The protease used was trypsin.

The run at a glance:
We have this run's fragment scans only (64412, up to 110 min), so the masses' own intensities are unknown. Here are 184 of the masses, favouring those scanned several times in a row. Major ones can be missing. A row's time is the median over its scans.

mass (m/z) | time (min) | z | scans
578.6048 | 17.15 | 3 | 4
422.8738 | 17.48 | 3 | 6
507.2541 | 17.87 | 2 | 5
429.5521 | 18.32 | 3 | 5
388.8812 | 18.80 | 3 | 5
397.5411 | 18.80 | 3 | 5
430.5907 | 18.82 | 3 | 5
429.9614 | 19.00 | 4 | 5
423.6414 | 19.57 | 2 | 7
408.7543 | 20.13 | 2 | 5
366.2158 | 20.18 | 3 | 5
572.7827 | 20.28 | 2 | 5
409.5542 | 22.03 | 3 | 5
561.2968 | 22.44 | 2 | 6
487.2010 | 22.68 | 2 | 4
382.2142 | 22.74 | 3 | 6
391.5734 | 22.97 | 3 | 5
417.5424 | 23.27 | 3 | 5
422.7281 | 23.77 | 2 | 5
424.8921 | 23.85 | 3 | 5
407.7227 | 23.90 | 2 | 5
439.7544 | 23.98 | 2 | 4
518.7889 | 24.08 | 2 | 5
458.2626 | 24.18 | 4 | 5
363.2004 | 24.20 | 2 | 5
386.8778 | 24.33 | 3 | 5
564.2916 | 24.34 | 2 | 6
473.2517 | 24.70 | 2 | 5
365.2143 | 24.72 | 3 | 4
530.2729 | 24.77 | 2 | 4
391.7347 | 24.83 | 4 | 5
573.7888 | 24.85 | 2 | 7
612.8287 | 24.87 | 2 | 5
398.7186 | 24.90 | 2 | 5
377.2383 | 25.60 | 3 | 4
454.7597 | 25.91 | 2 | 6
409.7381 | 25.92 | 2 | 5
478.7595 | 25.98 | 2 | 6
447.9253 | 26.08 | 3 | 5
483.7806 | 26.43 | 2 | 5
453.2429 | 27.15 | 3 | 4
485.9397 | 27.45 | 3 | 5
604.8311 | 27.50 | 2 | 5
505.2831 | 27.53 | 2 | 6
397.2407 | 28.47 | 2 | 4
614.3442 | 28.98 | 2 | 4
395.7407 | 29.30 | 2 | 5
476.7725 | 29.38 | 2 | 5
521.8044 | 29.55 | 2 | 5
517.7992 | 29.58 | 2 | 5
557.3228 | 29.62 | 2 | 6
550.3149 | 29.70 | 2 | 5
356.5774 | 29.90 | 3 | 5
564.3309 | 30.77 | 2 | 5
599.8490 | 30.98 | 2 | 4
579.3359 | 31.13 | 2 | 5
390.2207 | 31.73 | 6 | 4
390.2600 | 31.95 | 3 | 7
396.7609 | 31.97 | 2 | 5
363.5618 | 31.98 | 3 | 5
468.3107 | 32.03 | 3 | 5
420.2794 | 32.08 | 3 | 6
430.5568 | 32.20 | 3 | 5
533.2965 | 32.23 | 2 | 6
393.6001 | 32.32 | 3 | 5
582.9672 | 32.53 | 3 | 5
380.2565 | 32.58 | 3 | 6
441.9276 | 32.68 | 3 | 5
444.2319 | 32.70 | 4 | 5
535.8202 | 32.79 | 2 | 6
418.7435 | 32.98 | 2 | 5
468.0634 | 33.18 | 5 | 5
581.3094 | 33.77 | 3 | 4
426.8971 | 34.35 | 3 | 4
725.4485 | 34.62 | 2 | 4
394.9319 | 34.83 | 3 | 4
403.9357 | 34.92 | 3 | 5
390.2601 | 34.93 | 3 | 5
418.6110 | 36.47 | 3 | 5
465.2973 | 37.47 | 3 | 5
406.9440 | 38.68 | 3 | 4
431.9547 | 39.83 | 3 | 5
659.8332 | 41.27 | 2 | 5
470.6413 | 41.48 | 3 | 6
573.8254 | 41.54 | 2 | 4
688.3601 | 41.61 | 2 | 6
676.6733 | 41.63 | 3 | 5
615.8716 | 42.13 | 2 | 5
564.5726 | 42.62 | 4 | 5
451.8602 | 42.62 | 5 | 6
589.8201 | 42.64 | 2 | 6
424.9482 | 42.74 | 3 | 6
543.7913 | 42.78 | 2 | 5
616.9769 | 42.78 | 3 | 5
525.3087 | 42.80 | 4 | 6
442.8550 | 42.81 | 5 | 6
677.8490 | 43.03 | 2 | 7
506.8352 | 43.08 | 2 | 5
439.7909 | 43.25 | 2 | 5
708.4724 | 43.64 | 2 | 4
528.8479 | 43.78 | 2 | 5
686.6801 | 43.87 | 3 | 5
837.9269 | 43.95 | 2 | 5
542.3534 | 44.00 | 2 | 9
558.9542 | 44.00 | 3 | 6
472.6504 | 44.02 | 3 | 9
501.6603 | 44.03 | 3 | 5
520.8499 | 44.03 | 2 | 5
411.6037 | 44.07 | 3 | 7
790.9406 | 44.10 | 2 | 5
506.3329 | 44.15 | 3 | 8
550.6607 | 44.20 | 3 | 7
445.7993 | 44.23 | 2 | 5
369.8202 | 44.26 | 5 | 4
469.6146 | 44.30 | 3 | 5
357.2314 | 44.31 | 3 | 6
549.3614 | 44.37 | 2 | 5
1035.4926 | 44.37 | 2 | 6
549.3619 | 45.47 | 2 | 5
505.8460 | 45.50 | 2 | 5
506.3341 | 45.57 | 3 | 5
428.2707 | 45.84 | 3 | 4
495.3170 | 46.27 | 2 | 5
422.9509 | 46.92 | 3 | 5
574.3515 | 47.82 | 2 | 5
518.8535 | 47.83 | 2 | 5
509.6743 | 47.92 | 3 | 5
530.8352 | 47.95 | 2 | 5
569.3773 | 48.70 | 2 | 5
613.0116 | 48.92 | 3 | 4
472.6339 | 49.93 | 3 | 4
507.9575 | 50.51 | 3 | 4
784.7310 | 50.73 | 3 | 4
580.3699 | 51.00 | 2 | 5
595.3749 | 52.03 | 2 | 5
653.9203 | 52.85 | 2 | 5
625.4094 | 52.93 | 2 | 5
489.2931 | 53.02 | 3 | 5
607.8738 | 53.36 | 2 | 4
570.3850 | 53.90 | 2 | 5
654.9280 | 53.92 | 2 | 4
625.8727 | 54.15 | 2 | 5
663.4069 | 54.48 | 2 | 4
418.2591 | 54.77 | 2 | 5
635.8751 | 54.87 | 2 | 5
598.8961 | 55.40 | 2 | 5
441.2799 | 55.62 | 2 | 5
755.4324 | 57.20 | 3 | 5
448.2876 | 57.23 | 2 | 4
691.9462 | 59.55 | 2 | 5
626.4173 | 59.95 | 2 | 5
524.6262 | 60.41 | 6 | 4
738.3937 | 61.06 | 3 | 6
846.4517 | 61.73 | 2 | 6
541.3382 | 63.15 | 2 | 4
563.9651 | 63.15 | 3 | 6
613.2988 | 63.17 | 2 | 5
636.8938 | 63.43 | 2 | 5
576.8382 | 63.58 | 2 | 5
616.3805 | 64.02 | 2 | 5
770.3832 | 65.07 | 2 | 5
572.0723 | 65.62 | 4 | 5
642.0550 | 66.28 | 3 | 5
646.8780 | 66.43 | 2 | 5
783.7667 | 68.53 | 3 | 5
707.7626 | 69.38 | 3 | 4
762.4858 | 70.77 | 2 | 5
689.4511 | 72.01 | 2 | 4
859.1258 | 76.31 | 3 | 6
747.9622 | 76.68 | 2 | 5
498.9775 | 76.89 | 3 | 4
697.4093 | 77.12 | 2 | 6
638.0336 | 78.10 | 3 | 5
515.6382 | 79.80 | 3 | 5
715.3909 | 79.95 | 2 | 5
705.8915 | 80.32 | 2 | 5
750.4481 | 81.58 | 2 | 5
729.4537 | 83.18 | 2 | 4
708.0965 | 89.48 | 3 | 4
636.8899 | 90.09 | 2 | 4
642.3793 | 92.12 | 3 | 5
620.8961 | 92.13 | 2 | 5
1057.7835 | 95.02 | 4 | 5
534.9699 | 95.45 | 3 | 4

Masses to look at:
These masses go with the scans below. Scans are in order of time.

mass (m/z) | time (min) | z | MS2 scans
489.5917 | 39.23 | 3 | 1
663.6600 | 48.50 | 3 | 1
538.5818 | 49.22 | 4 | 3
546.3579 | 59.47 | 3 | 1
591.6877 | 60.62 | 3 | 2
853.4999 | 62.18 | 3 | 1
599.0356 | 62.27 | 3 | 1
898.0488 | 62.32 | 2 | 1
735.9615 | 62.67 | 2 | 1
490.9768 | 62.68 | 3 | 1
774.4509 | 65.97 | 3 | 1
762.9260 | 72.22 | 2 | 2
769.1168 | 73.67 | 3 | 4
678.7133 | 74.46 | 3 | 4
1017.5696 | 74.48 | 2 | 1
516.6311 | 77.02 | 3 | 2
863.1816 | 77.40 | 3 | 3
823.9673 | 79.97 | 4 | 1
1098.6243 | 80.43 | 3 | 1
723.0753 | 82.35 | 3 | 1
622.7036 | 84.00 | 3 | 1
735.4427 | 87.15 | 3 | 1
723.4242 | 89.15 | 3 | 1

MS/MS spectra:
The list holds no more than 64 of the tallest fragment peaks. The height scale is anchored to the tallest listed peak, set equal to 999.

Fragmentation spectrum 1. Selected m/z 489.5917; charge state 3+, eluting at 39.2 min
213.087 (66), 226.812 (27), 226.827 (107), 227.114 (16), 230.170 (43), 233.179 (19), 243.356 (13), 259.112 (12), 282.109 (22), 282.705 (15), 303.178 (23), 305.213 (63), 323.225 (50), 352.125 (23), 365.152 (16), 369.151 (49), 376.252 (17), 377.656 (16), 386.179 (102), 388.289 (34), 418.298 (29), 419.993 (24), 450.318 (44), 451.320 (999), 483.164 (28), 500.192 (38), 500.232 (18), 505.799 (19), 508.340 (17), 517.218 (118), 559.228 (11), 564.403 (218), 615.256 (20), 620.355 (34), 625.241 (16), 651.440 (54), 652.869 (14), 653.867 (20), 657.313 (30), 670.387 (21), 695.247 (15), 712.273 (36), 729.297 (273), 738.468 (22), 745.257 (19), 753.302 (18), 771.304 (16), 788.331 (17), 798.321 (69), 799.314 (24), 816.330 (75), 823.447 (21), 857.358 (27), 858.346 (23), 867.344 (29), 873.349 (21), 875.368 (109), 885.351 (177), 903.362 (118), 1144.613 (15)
Fragment matches: {"y1": 451.320, "b6": 729.297, "y2": 564.403, "b8-18": 885.351, "b4": 517.218, "b8": 903.362, "a8": 875.368, "b3": 386.179, "b7": 816.330, "b7-18": 798.321, "internal PD": 213.087, "intact tag": 305.213, "y3": 651.440, "b3-17": 369.151, "b4-17": 500.192, "b6-17": 712.273, "y4": 738.468, "internal DRMP": 500.232, "a7": 788.331, "b6^2+": 365.152, "y2^2+": 282.705, "b4^2+": 259.112}
Peptide candidates:
#1 NDRMPDSSLK(+304.21)	99%

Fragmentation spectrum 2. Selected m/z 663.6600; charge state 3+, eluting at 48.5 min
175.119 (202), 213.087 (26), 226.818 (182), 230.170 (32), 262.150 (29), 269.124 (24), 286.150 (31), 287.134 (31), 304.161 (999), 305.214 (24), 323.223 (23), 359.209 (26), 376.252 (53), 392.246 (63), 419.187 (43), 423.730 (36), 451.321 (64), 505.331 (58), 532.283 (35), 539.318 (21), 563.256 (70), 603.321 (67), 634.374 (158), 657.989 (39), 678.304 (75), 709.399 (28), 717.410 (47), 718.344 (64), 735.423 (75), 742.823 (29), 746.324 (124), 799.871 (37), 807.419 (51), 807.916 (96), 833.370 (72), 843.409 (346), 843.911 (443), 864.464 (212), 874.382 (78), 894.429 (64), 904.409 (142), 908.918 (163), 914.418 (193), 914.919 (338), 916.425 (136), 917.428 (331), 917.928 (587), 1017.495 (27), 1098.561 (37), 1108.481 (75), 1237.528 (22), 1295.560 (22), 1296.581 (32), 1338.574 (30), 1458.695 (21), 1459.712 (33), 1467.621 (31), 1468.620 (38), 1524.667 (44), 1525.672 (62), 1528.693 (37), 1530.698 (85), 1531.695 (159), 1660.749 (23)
Fragment matches: {"y2": 304.161, "b12^2+ iso1": 843.911, "b12^2+": 843.409, "b5": 864.464, "y1": 175.119, "b3": 634.374, "y6-17": 746.324, "y7-17": 874.382, "y11^2+": 678.304, "b4": 735.423, "y9-17": 1108.481, "y9^2+": 563.256, "b1": 392.246, "b2": 505.331, "b4-18": 717.410, "y3": 419.187, "prec-17^3+": 657.989, "y12-17 iso1": 1468.620, "b7": 1098.561, "y2-17": 287.134, "y12-17": 1467.621, "y2-18": 286.150, "y11-17": 1338.574, "y12^2+": 742.823, "intact tag": 305.214, "y10-17": 1237.528}
Peptide candidates:
#1 (+304.21)-SIETEYAQGMRDER	99%

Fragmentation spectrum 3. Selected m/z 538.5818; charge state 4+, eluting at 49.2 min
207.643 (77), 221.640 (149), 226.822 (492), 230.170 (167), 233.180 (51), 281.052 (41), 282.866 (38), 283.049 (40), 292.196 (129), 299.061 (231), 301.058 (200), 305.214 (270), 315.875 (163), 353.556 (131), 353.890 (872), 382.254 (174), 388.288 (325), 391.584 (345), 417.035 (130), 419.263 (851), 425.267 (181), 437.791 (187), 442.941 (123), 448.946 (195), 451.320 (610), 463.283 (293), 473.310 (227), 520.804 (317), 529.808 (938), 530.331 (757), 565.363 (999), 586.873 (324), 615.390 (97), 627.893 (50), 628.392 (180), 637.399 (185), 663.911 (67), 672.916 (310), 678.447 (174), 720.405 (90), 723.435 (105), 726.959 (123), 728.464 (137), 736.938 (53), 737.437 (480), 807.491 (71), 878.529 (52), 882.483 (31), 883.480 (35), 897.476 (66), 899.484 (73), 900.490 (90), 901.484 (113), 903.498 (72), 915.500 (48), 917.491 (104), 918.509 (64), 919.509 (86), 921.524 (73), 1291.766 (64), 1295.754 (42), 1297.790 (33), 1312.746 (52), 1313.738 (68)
Fragment matches: {"y2": 565.363, "b4^3+": 353.890, "b4^2+": 530.331, "y1": 451.320, "b8^2+": 737.437, "b5^3+": 391.584, "b5^2+": 586.873, "b7^2+": 672.916, "intact tag": 305.214, "b3^2+": 473.310, "b7^3+": 448.946, "b2^2+": 437.791, "b6^2+": 637.399, "b6^3+": 425.267, "b6-18^2+": 628.392, "y3": 678.447, "b3^3+": 315.875, "b1^2+": 221.640, "b2^3+": 292.196, "y4": 807.491, "b7-18^2+": 663.911, "y5": 878.529}
Peptide candidates:
#1 (+304.21)-HK(+304.21)ANLTAQ(+0.98)INK(+304.21)	99%

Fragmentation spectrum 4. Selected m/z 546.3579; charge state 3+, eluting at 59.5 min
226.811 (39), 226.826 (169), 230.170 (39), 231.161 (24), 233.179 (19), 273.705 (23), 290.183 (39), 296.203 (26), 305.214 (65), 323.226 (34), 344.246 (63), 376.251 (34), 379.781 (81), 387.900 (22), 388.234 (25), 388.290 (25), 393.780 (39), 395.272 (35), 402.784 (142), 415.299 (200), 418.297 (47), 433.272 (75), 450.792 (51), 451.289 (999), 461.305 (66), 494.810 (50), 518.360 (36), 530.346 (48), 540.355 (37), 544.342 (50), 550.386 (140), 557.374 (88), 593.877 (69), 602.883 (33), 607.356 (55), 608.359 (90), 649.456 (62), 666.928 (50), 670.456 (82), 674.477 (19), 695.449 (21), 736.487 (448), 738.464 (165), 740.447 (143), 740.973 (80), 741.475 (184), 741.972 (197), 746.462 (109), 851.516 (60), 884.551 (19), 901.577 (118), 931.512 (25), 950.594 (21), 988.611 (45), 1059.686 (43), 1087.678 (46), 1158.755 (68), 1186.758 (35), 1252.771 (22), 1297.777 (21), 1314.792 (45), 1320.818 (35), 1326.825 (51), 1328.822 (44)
Fragment matches: {"b5^2+": 451.289, "y4": 736.487, "y2": 550.386, "b5": 901.577, "b2-17": 557.374, "b3-17": 670.456, "b8^2+": 593.877, "a8": 1158.755, "intact tag": 305.214, "b3^2+": 344.246, "y3": 649.456, "y5": 851.516, "b7^2+": 544.342, "b6^2+": 494.810, "b7": 1087.678, "b6": 988.611, "a7": 1059.686, "b4^2+": 393.780, "prec-18^3+": 540.355, "b8": 1186.758, "b1^2+": 231.161, "y6": 950.594, "b5-17": 884.551}
Peptide candidates:
#1 (+304.21)-RILVN(+0.98)SVVK(+304.21)	99%

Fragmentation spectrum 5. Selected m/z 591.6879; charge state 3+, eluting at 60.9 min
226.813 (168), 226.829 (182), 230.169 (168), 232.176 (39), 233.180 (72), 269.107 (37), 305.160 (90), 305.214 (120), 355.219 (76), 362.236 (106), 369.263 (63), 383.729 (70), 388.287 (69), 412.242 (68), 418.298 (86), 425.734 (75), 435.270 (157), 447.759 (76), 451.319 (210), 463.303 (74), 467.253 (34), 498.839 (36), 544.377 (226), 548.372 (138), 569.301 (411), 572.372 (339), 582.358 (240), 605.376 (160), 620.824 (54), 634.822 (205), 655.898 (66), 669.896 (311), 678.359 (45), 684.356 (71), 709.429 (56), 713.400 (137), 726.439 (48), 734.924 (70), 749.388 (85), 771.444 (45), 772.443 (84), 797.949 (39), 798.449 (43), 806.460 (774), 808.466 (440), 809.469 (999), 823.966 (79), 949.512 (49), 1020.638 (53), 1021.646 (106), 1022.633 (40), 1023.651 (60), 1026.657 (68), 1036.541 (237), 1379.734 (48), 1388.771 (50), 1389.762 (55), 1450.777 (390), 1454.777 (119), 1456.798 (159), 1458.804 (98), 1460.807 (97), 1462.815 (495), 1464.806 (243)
Fragment matches: {"b7^2+": 669.896, "y9": 1036.541, "b6^2+": 605.376, "y3": 435.270, "intact tag": 305.214, "y2-17": 305.160, "y6": 749.388, "b3^2+": 463.303, "b1^2+": 369.263, "y8": 949.512, "b8^2+": 726.439, "y5": 678.359}
Peptide candidates:
#1 (+304.21)-K(+304.21)STVANEIFR	90%

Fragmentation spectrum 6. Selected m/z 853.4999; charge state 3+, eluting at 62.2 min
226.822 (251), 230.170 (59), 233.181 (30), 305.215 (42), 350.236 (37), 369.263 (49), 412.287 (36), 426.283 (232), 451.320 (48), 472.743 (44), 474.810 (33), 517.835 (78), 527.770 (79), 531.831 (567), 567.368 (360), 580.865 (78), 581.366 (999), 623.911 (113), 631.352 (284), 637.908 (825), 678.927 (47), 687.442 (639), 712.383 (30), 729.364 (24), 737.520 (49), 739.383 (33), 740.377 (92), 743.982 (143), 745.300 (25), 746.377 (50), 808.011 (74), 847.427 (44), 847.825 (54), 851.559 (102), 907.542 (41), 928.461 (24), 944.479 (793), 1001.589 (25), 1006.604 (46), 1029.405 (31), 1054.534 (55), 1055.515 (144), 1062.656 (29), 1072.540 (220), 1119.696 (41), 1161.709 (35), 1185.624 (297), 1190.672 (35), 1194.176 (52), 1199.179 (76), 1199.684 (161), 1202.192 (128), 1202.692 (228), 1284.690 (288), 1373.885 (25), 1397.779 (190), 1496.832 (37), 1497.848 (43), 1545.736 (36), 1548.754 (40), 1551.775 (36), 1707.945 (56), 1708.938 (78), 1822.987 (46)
Fragment matches: {"b5^2+": 581.366, "b6^2+": 637.908, "y9": 944.479, "b7^2+": 687.442, "b4^2+": 531.831, "y11": 1185.624, "y12": 1284.690, "y6": 631.352, "b2^2+": 426.283, "y10": 1072.540, "y13": 1397.779, "y10-17": 1055.515, "b8^2+": 743.982, "b2": 851.559, "y10-18^2+": 527.770, "y16 iso1": 1708.938, "b9^2+": 808.011, "y16": 1707.945, "y10-18": 1054.534, "prec-17^3+": 847.825, "y7": 746.377, "b1": 737.520, "b1^2+": 369.263, "b7-17^2+": 678.927, "y8": 847.427, "y9^2+": 472.743, "y14 iso1": 1497.848, "intact tag": 305.215, "y14": 1496.832, "b3^2+": 474.810, "b4": 1062.656, "b7": 1373.885}
Peptide candidates:
#1 (+304.21)-K(+304.21)NPNVIVIQPTDNSALAR	99%

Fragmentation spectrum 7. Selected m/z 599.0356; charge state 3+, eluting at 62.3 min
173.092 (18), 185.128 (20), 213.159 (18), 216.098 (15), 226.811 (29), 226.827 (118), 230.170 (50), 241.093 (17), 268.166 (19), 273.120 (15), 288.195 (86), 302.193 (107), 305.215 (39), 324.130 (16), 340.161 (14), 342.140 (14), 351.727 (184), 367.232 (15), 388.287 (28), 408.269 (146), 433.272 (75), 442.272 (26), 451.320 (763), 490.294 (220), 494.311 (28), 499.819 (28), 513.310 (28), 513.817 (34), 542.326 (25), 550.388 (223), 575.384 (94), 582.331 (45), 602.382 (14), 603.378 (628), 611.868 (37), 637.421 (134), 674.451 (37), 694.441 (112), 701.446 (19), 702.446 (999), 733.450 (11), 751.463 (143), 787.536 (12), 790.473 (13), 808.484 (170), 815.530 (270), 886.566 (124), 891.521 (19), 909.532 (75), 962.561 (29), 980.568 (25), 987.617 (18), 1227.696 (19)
Fragment matches: {"b4": 702.446, "y1": 451.320, "b3": 603.378, "b5": 815.530, "y2": 550.388, "b2": 490.294, "y6": 808.484, "y5": 751.463, "y3": 637.421, "b6": 886.566, "y4": 694.441, "a3": 575.384, "b1": 433.272, "y7": 909.532, "intact tag": 305.215, "a4": 674.451, "y8-18": 962.561, "y8": 980.568, "internal LA": 185.128, "y7-18": 891.521, "b11-18": 1227.696, "b7": 987.617, "internal IV": 213.159, "internal AT": 173.092, "y5-18^2+": 367.232, "internal TGG": 216.098, "internal TGGG": 273.120, "y6-18": 790.473, "a5": 787.536, "y5-18": 733.450}
Peptide candidates:
#1 (+304.21)-QGIVLATGGGSVK(+304.21)	99%

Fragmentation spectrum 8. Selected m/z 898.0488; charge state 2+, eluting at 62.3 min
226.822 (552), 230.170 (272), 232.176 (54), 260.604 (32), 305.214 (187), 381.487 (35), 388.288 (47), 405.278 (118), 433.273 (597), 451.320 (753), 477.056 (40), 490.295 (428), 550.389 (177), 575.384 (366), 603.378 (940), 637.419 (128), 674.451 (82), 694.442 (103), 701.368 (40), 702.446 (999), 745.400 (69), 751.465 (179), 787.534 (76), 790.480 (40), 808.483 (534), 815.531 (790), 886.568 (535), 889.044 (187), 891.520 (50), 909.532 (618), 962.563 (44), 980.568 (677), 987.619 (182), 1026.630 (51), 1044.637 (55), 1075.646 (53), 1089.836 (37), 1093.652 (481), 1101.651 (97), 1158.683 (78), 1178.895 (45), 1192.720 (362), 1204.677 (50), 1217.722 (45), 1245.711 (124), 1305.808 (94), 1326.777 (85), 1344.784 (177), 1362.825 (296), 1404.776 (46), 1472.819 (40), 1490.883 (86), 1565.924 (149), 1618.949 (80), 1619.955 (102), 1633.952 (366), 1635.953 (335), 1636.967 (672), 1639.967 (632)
Same neutral mass as scan 7, in a different charge state and at about the same time. Shared peaks include that scan's y1, y2, y3, y4, y5, y6, y7 and y8.
Fragment matches: {"b4": 702.446, "b3": 603.378, "b5": 815.531, "y1": 451.320, "y8": 980.568, "y7": 909.532, "b1": 433.273, "b6": 886.568, "y6": 808.483, "y9": 1093.652, "b2": 490.295, "a3": 575.384, "y10": 1192.720, "y12": 1362.825, "prec-18^2+": 889.044, "intact tag": 305.214, "b7": 987.619, "y5": 751.465, "y2": 550.389, "b12": 1344.784, "y3": 637.419, "b11": 1245.711, "a1": 405.278, "y4": 694.442, "b9": 1101.651, "y11": 1305.808, "b12-18": 1326.777, "a4": 674.451, "b10": 1158.683, "a5": 787.534, "b8": 1044.637, "y9-18": 1075.646, "b8-18": 1026.630, "y7-18": 891.520, "a11": 1217.722, "y8-18": 962.563, "y6-18": 790.480}
Peptide candidates:
#1 (+304.21)-QGIVLATGGGSVK(+304.21)	99%

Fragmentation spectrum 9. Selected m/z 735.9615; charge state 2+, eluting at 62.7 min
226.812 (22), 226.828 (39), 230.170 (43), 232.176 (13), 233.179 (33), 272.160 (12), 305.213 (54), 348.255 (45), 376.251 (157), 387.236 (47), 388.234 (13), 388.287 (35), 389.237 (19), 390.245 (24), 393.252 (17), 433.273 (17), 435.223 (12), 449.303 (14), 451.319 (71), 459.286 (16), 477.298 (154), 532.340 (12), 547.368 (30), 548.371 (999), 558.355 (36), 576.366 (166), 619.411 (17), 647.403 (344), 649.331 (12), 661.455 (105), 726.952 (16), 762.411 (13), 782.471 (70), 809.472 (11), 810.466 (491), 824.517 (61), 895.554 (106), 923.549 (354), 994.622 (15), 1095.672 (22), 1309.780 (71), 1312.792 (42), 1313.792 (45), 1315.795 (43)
Fragment matches: {"y2": 548.371, "b5": 810.466, "b6": 923.549, "b4": 647.403, "b3": 576.366, "b1": 376.251, "b2": 477.298, "y5": 895.554, "y3": 661.455, "y1": 451.319, "a5": 782.471, "y4": 824.517, "intact tag": 305.213, "a1": 348.255, "b3-18": 558.355, "y7": 1095.672, "a4": 619.411, "b2-18": 459.286, "prec-18^2+": 726.952, "y6": 994.622, "a2": 449.303, "internal TVAY": 435.223, "internal TVA": 272.160}
Peptide candidates:
#1 (+304.21)-ATVAYIPK(+304.21)	99%

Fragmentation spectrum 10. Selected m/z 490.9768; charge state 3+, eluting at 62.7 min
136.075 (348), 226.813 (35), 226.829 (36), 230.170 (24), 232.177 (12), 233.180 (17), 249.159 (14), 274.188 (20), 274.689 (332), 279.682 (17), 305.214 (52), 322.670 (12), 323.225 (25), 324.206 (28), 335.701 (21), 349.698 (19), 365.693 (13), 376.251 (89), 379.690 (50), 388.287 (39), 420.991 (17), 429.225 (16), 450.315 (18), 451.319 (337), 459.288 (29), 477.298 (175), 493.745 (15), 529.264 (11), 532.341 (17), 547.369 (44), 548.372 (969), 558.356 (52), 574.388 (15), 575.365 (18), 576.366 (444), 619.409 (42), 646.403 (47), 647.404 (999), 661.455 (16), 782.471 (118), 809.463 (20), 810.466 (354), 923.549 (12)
Same neutral mass as scan 9, at another charge and at about the same time. Recurring here: that scan's b2, b3, b4, b5, b6, y1, y2 and y3.
Fragment matches: {"b4": 647.404, "y2": 548.372, "b3": 576.366, "b5": 810.466, "imm. Y": 136.075, "y1": 451.319, "y2^2+": 274.689, "b2": 477.298, "a5": 782.471, "b1": 376.251, "intact tag": 305.214, "b3-18": 558.356, "a4": 619.409, "b2-18": 459.288, "y3": 661.455, "b6": 923.549}
Peptide candidates:
#1 (+304.21)-ATVAYIPK(+304.21)	99%

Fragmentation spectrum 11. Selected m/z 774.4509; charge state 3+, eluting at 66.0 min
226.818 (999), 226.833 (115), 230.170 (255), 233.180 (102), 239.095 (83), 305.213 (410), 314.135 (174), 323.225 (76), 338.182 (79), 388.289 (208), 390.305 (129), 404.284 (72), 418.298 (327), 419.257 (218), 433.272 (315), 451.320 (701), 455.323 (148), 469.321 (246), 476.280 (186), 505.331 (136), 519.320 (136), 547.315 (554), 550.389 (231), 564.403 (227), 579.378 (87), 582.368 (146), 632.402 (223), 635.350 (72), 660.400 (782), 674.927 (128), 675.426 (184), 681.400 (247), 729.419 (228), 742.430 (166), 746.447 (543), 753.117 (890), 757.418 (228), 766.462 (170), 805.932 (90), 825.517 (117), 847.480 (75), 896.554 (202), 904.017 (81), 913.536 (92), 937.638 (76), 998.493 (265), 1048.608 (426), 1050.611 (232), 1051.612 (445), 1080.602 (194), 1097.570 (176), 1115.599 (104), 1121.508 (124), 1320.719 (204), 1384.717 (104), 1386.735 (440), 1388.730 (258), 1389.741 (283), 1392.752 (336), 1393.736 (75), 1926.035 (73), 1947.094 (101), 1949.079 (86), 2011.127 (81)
Fragment matches: {"prec-64^3+": 753.117, "y1": 451.320, "intact tag": 305.213, "b1": 418.298, "b3^2+": 469.321, "y2": 564.403, "y9-64": 1320.719, "y5": 896.554, "b5^2+": 582.368, "b2": 505.331, "a1": 390.305, "y4": 825.517, "y9": 1384.717, "b9^2+": 805.932, "b3": 937.638, "y11^3+": 635.350}
Peptide candidates:
#1 (+304.21)-ISK(+304.21)PEM(+15.99)DANFLK(+304.21)	99%

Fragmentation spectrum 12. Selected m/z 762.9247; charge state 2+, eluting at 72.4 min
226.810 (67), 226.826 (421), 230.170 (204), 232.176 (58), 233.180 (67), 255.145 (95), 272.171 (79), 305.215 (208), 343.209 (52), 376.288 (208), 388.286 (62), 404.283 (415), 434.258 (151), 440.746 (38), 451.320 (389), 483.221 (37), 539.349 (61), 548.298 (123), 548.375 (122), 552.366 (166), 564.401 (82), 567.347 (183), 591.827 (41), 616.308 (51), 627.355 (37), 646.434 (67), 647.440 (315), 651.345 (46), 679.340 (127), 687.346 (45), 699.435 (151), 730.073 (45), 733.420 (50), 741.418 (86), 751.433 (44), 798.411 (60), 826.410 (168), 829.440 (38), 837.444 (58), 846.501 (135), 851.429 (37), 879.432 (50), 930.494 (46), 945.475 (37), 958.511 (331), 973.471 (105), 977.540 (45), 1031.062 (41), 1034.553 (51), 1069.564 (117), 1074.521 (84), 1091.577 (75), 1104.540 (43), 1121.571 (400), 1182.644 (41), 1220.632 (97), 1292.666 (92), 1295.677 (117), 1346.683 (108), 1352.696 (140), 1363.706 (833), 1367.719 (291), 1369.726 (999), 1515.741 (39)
Fragment matches: {"y1": 451.320, "intact tag": 305.215, "b4": 826.410, "y2": 552.366, "b1": 434.258, "y3": 699.435, "y4": 846.501, "b3": 679.340, "b2": 548.298, "b5": 973.471, "b6": 1074.521, "y6": 1091.577, "a4": 798.411, "a3": 651.345, "y5": 977.540, "a5": 945.475}
Peptide candidates:
#1 (+304.21)-ENMFFTK(+304.21)	90%
Likely interfering peptide: (+304.21)-VYPSFGNLAPR (2+, m/z 762.93): y2 272.171, y3 343.209, b2 567.347, y6 627.355, b4 751.433, y9 958.511, b7 1069.564, y10 1121.571, b8 1182.644

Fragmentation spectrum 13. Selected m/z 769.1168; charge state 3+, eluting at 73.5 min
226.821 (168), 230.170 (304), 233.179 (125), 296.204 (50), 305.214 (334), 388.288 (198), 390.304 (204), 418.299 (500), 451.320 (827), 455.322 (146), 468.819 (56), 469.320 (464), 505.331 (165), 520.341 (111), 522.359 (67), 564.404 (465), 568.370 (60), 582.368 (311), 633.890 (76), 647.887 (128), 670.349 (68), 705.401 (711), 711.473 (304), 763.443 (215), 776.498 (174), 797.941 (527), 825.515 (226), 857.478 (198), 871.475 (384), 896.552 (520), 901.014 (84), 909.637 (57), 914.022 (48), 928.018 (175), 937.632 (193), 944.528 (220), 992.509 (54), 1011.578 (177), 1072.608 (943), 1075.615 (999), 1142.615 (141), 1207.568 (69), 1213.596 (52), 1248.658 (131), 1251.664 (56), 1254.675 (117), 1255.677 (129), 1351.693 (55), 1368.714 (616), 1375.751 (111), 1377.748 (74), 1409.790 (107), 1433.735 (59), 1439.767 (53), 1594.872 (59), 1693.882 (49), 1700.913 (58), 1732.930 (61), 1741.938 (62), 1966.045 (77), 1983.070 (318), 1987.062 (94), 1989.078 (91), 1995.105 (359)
Against scan 11, this peptide measures about 16.00 Da lighter. The peaks in common include scan 11's b2, b3, b3^2+, b5^2+, y1, y2, y4 and y5. Moved by the same mass, divided by the ion's charge: scan 11's b9^2+ to 797.941, y9 to 1368.714.
Fragment matches: {"y1": 451.320, "b7^2+": 705.401, "y9": 1368.714, "b9^2+": 797.941, "y5": 896.552, "b1": 418.299, "y2": 564.404, "b3^2+": 469.320, "b10^2+": 871.475, "intact tag": 305.214, "b5^2+": 582.368, "y3": 711.473, "y4": 825.515, "y11^2+": 944.528, "prec-17^3+": 763.443, "a1": 390.304, "b3": 937.632, "y6": 1011.578, "b11^2+": 928.018, "b2": 505.331, "y7": 1142.615, "b6^2+": 647.887, "internal SK(+304.21)": 520.341, "b7": 1409.790, "y10^2+": 901.014, "b10": 1741.938, "b9": 1594.872, "a3": 909.637, "y9-17": 1351.693}
Peptide candidates:
#1 (+304.21)-ISK(+304.21)PEMDANFLK(+304.21)	99%

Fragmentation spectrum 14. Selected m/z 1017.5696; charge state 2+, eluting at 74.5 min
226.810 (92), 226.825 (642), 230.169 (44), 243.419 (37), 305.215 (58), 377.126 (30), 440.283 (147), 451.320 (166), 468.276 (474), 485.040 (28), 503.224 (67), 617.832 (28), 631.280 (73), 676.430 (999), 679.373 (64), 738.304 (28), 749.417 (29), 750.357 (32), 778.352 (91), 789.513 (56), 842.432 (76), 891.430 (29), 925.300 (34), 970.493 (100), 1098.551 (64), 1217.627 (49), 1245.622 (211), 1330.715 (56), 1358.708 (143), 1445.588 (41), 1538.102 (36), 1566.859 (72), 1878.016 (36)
Fragment matches: {"y3": 676.430, "b1": 468.276, "b7": 1245.622, "y1": 451.320, "a1": 440.283, "b8": 1358.708, "b5": 970.493, "internal PNYQQF": 778.352, "b4": 842.432, "internal PNYQQ": 631.280, "y10": 1566.859, "internal PNYQ": 503.224, "b3": 679.373, "b6": 1098.551, "intact tag": 305.215, "y4": 789.513, "a8": 1330.715, "a7": 1217.627}
Peptide candidates:
#1 (+304.21)-YPNYQQFIPQK(+304.21)	99%

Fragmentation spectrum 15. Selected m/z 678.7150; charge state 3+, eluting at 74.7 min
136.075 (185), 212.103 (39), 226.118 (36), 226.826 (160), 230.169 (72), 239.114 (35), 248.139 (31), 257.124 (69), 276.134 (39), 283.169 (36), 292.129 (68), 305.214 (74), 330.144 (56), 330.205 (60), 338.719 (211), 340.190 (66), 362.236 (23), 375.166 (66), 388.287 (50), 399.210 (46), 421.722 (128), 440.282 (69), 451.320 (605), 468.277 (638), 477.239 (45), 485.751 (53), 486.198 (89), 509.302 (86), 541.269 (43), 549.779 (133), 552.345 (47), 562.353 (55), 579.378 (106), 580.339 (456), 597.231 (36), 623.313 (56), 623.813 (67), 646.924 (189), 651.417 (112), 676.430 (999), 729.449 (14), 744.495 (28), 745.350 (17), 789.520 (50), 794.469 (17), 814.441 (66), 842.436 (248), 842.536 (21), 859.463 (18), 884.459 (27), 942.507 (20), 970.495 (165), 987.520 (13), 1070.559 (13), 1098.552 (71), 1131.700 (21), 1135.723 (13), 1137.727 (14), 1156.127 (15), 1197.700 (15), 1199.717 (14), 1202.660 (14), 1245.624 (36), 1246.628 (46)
The same neutral mass as scan 14, at another charge and at about the same time. Shared peaks include that scan's b1, b4, b5, b6, b7, y1, y3 and y4.
Fragment matches: {"y3": 676.430, "b1": 468.277, "y1": 451.320, "b4": 842.436, "y3^2+": 338.719, "imm. Y": 136.075, "b5": 970.495, "y2": 579.378, "intact tag": 305.214, "b6": 1098.552, "a1": 440.282, "internal QQ": 257.124, "internal YQ": 292.129, "internal PNY": 375.166, "a4": 814.441, "y3-17^2+": 330.205, "y2-17": 562.353, "y4": 789.520, "b7 iso1": 1246.628, "internal PN": 212.103, "internal QF": 276.134, "internal PQ": 226.118, "b7": 1245.624, "internal QF-28": 248.139, "a6": 1070.559}
Peptide candidates:
#1 (+304.21)-YPNYQQFIPQK(+304.21)	99%

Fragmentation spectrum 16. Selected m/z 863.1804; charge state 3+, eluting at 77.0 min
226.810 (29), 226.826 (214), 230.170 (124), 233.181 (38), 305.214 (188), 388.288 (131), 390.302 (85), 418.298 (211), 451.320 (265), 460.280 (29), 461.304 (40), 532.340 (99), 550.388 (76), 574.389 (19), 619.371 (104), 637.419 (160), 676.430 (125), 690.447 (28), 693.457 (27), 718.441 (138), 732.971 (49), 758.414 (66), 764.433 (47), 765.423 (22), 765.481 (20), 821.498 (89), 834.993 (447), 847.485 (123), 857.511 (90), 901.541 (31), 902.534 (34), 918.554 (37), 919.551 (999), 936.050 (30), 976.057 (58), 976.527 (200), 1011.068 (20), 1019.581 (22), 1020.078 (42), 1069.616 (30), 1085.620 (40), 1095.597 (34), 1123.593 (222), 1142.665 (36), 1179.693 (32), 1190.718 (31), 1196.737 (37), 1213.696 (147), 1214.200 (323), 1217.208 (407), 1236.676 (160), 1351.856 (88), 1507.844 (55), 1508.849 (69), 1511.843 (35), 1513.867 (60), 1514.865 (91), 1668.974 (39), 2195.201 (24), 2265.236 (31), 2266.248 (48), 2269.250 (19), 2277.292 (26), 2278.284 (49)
Fragment matches: {"y6": 919.551, "b9^2+": 834.993, "y1": 451.320, "b7": 1123.593, "b1": 418.298, "b6": 976.527, "intact tag": 305.214, "y3": 637.419, "b8": 1236.676, "b4": 718.441, "y7^2+": 676.430, "b5": 847.485, "b3": 619.371, "b2": 532.340, "prec-17^3+": 857.511, "y7": 1351.856, "a1": 390.302, "y2": 550.388, "b12^2+": 976.057, "y8^2+": 732.971, "y13-17^2+": 1020.078, "y14^2+": 1085.620, "b9": 1668.974, "a7": 1095.597, "y6-17": 902.534, "y6-18": 901.541, "y6^2+": 460.280, "a4": 690.447, "internal FIK(+304.21)": 693.457, "b13^2+": 1019.581, "y4": 765.481, "b13-17^2+": 1011.068}
Peptide candidates:
#1 (+304.21)-INSVEEFIK(+304.21)PGQSVK(+304.21)	99%

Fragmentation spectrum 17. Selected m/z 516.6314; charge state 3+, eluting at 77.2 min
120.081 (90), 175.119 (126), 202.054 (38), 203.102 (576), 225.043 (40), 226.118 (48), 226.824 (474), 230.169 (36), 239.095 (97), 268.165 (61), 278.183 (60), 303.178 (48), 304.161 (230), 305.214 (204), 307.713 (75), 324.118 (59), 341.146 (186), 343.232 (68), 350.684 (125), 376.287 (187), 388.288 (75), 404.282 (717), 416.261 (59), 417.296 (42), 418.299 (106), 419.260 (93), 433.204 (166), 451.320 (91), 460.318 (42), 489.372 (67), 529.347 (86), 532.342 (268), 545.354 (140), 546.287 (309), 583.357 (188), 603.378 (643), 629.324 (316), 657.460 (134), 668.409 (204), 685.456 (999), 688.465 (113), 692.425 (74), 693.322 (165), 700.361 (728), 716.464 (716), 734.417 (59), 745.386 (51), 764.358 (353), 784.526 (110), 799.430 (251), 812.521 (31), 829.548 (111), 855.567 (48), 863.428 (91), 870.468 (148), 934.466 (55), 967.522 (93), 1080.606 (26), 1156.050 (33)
Fragment matches: {"b4": 685.456, "y6-64": 700.361, "b1": 404.282, "y6": 764.358, "y5-64": 629.324, "y4": 546.287, "y7-64": 799.430, "y2": 304.161, "intact tag": 305.214, "a1": 376.287, "y3": 433.204, "y5": 693.322, "y8-64": 870.468, "a4": 657.460, "y1": 175.119, "b5": 784.526, "y9-64": 967.522, "y7": 863.428, "a2": 489.372, "internal PAV": 268.165, "y8": 934.466, "b6": 855.567, "y10-64": 1080.606}
Peptide candidates:
#1 (+304.21)-VLPAVAM(+15.99)LEER	99%

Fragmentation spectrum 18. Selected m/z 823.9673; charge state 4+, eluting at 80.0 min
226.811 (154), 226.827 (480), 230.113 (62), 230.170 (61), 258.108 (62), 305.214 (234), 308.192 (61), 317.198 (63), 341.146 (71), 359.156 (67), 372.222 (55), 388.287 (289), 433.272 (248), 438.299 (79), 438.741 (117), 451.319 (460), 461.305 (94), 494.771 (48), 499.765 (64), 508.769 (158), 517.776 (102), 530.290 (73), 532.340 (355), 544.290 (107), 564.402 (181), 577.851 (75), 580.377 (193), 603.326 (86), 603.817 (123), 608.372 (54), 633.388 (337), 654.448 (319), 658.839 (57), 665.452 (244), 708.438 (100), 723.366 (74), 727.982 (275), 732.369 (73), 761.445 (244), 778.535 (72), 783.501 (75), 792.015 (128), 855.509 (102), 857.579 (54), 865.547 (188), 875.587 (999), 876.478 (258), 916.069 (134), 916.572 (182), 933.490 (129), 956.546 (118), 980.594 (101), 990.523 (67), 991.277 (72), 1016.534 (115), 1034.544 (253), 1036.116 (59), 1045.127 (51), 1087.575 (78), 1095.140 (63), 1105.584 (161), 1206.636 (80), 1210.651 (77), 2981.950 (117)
Fragment matches: {"y5": 875.587, "y1": 451.319, "b2": 532.340, "b3": 633.388, "y6^2+": 654.448, "y7^2+": 727.982, "b1": 433.272, "b4": 761.445, "y3": 665.452, "intact tag": 305.214, "internal FK(+304.21)": 580.377, "y9^2+": 865.547, "y10^2+ iso1": 916.572, "y2": 564.402, "y10^2+": 916.069, "y8^2+": 792.015, "b7-17": 1016.534, "internal FQFK(+304.21)": 855.509, "y11^2+": 980.594, "internal QFK(+304.21)": 708.438, "y5^2+": 438.299, "b8-17": 1087.575, "y8-17^2+": 783.501, "y4": 778.535, "internal TQE-18": 341.146, "internal TQE": 359.156, "y13^2+": 1095.140, "internal TQ": 230.113, "internal QE": 258.108, "y12-17^2+": 1036.116, "y5-18": 857.579}
Peptide candidates:
#1 (+304.21)-QVTQNGTATQETFQFK(+304.21)PLTLK(+304.21)	90%

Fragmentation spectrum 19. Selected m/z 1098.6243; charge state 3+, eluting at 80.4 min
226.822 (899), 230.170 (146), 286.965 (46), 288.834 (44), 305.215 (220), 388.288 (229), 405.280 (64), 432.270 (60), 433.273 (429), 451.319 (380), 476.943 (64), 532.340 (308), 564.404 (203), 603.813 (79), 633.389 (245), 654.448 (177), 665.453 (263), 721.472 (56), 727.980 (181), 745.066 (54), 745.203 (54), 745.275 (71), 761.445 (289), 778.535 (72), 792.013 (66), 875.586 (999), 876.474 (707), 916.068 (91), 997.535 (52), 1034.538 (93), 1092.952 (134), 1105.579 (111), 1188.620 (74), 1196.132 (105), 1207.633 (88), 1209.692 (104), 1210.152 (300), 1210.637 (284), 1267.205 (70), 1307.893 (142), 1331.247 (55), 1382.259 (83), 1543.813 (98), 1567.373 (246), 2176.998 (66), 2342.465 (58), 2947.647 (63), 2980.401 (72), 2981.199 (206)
Relative to scan 18, this peptide measures about 1.01 Da heavier. Recurring here: scan 18's y2, y3, y4, y5, y6^2+, y7^2+, y8^2+ and y10^2+.
Fragment matches: {"y5": 875.586, "b5": 876.474, "b1": 433.273, "y1": 451.319, "b2": 532.340, "b16^2+": 1210.152, "b4": 761.445, "y3": 665.453, "b3": 633.389, "intact tag": 305.215, "y2": 564.404, "y7^2+": 727.980, "y6^2+": 654.448, "y6": 1307.893, "prec-17^3+": 1092.952, "b8": 1105.579, "y16^2+": 1209.692, "b7": 1034.538, "y10^2+": 916.068, "b9-18": 1188.620, "y4": 778.535, "y17^2+": 1267.205, "y8^2+": 792.013, "a1": 405.280, "y18^2+": 1331.247}
Peptide candidates:
#1 (+304.21)-QVTQN(+0.98)GTATQETFQFK(+304.21)PLTLK(+304.21)	99%

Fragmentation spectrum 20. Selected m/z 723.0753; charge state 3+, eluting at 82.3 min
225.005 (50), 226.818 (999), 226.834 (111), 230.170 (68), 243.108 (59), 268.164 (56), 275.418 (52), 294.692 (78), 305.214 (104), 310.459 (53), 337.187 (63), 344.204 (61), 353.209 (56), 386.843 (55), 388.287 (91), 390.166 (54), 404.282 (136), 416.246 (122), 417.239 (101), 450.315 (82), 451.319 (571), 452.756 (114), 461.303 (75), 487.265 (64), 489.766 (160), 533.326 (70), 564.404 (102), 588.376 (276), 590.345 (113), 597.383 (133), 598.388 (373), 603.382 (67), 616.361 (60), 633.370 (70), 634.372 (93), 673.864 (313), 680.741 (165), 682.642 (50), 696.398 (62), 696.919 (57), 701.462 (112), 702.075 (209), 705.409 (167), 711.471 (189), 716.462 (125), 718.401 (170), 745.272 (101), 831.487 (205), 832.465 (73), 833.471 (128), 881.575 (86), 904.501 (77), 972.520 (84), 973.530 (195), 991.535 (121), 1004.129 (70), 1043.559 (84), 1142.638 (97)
Fragment matches: {"y1": 451.319, "y2": 588.376, "b5": 831.487, "b4": 718.401, "b1": 404.282, "b3": 590.345, "y3": 701.462, "intact tag": 305.214, "b8-64": 1142.638, "b7-64": 1043.559, "y2^2+": 294.692, "b2": 461.303, "internal LM(+15.99)E": 390.166}
Peptide candidates:
#1 (+304.21)-VGEQLM(+15.99)EVLM(+15.99)LHK(+304.21)	99%

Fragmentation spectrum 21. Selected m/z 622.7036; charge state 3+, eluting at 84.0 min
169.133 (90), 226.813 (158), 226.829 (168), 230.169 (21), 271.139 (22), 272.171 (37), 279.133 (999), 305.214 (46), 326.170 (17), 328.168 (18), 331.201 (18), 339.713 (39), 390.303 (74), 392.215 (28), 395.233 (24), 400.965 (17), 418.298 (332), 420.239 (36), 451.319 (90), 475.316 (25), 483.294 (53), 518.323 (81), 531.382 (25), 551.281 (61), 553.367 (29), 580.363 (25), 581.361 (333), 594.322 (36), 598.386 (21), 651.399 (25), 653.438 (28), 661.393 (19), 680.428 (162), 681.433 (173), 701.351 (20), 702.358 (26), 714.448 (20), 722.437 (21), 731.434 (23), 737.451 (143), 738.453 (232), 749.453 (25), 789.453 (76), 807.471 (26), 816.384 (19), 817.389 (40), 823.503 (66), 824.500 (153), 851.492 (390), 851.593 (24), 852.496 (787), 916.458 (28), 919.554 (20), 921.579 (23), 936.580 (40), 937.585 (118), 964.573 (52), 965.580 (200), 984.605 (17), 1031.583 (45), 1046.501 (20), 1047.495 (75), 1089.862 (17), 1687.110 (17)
Fragment matches: {"b1": 418.298, "y1": 451.319, "b4": 789.453, "a1": 390.303, "y6": 964.573, "intact tag": 305.214, "b6": 1031.583, "y3": 651.399, "y2": 580.363, "b2": 475.316, "y4": 722.437, "b3": 661.393}
Peptide candidates:
#1 (+304.21)-IGWQLELAAEK(+304.21)	90%

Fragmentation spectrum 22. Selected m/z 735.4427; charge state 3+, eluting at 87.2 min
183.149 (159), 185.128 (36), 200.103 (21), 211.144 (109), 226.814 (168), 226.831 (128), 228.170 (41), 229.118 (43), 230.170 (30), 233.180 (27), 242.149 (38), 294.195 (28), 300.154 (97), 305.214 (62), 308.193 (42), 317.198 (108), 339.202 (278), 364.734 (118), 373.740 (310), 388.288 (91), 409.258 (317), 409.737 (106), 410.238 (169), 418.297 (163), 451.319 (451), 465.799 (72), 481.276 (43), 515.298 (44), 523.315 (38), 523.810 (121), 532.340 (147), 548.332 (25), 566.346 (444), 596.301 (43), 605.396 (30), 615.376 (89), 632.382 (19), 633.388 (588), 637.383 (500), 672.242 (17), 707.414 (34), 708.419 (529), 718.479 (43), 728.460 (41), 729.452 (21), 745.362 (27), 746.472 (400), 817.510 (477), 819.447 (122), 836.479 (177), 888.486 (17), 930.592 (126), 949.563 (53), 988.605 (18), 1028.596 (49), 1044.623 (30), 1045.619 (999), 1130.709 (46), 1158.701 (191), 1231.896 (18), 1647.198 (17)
Fragment matches: {"b7": 1045.619, "b3": 633.388, "y4": 708.419, "y3": 637.383, "b5": 817.510, "y1": 451.319, "y2": 566.346, "b4": 746.472, "internal PLQ": 339.202, "b8": 1158.701, "y5": 836.479, "internal PLQA": 410.238, "b1": 418.297, "internal IP-28": 183.149, "b2": 532.340, "b6": 930.592, "y5-17": 819.447, "y7^2+": 523.810, "internal IP": 211.144, "y5-18^2+": 409.737, "internal ALD": 300.154, "b3-18": 615.376, "intact tag": 305.214, "y6": 949.563, "b7-17": 1028.596, "a8": 1130.709, "y7-17^2+": 515.298, "internal PLQAA": 481.276, "internal LD": 229.118, "a4": 718.479, "internal PLQAAD": 596.301, "b4-18": 728.460, "internal LQ": 242.149, "internal LA": 185.128, "a3": 605.396, "y2-18": 548.332, "internal QA": 200.103}
Peptide candidates:
#1 (+304.21)-INTLALDIPLQAADK(+304.21)	99%

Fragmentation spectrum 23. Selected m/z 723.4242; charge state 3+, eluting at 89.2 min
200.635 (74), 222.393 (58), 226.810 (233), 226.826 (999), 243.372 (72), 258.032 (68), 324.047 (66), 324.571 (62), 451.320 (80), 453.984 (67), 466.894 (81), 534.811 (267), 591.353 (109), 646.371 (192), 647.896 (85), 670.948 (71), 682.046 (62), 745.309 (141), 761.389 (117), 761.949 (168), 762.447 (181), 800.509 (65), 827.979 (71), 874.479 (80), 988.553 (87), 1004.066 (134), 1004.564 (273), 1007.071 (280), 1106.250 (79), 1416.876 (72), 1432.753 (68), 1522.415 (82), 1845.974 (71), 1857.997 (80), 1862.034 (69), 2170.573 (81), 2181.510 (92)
Fragment matches: {"b4^2+": 534.811, "y5": 646.371, "b8^2+ iso1": 762.447, "b8^2+": 761.949, "y6": 761.389, "b5^2+": 591.353, "b6^2+": 647.896, "y7": 874.479}
Peptide candidates:
#1 (+304.21)-K(+304.21)SEDLILDMLNIR	90%

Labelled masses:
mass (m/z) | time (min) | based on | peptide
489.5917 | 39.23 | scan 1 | NDRMPDSSLK(+304.21)
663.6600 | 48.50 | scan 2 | (+304.21)-SIETEYAQGMRDER
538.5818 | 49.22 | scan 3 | (+304.21)-HK(+304.21)ANLTAQ(+0.98)INK(+304.21)
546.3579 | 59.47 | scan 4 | (+304.21)-RILVN(+0.98)SVVK(+304.21)
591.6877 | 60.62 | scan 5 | (+304.21)-K(+304.21)STVANEIFR
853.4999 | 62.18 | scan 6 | (+304.21)-K(+304.21)NPNVIVIQPTDNSALAR
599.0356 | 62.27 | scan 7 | (+304.21)-QGIVLATGGGSVK(+304.21)
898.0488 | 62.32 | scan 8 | (+304.21)-QGIVLATGGGSVK(+304.21)
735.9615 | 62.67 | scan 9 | (+304.21)-ATVAYIPK(+304.21)
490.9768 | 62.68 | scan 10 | (+304.21)-ATVAYIPK(+304.21)
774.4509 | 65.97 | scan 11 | (+304.21)-ISK(+304.21)PEM(+15.99)DANFLK(+304.21)
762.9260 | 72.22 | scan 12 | (+304.21)-ENMFFTK(+304.21)
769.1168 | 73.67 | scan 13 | (+304.21)-ISK(+304.21)PEMDANFLK(+304.21)
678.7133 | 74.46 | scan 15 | (+304.21)-YPNYQQFIPQK(+304.21)
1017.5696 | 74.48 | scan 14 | (+304.21)-YPNYQQFIPQK(+304.21)
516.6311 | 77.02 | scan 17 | (+304.21)-VLPAVAM(+15.99)LEER
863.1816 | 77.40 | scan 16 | (+304.21)-INSVEEFIK(+304.21)PGQSVK(+304.21)
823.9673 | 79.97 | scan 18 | (+304.21)-QVTQNGTATQETFQFK(+304.21)PLTLK(+304.21)
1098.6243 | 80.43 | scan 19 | (+304.21)-QVTQN(+0.98)GTATQETFQFK(+304.21)PLTLK(+304.21)
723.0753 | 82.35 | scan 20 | (+304.21)-VGEQLM(+15.99)EVLM(+15.99)LHK(+304.21)
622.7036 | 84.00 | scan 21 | (+304.21)-IGWQLELAAEK(+304.21)
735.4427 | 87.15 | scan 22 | (+304.21)-INTLALDIPLQAADK(+304.21)
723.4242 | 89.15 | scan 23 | (+304.21)-K(+304.21)SEDLILDMLNIR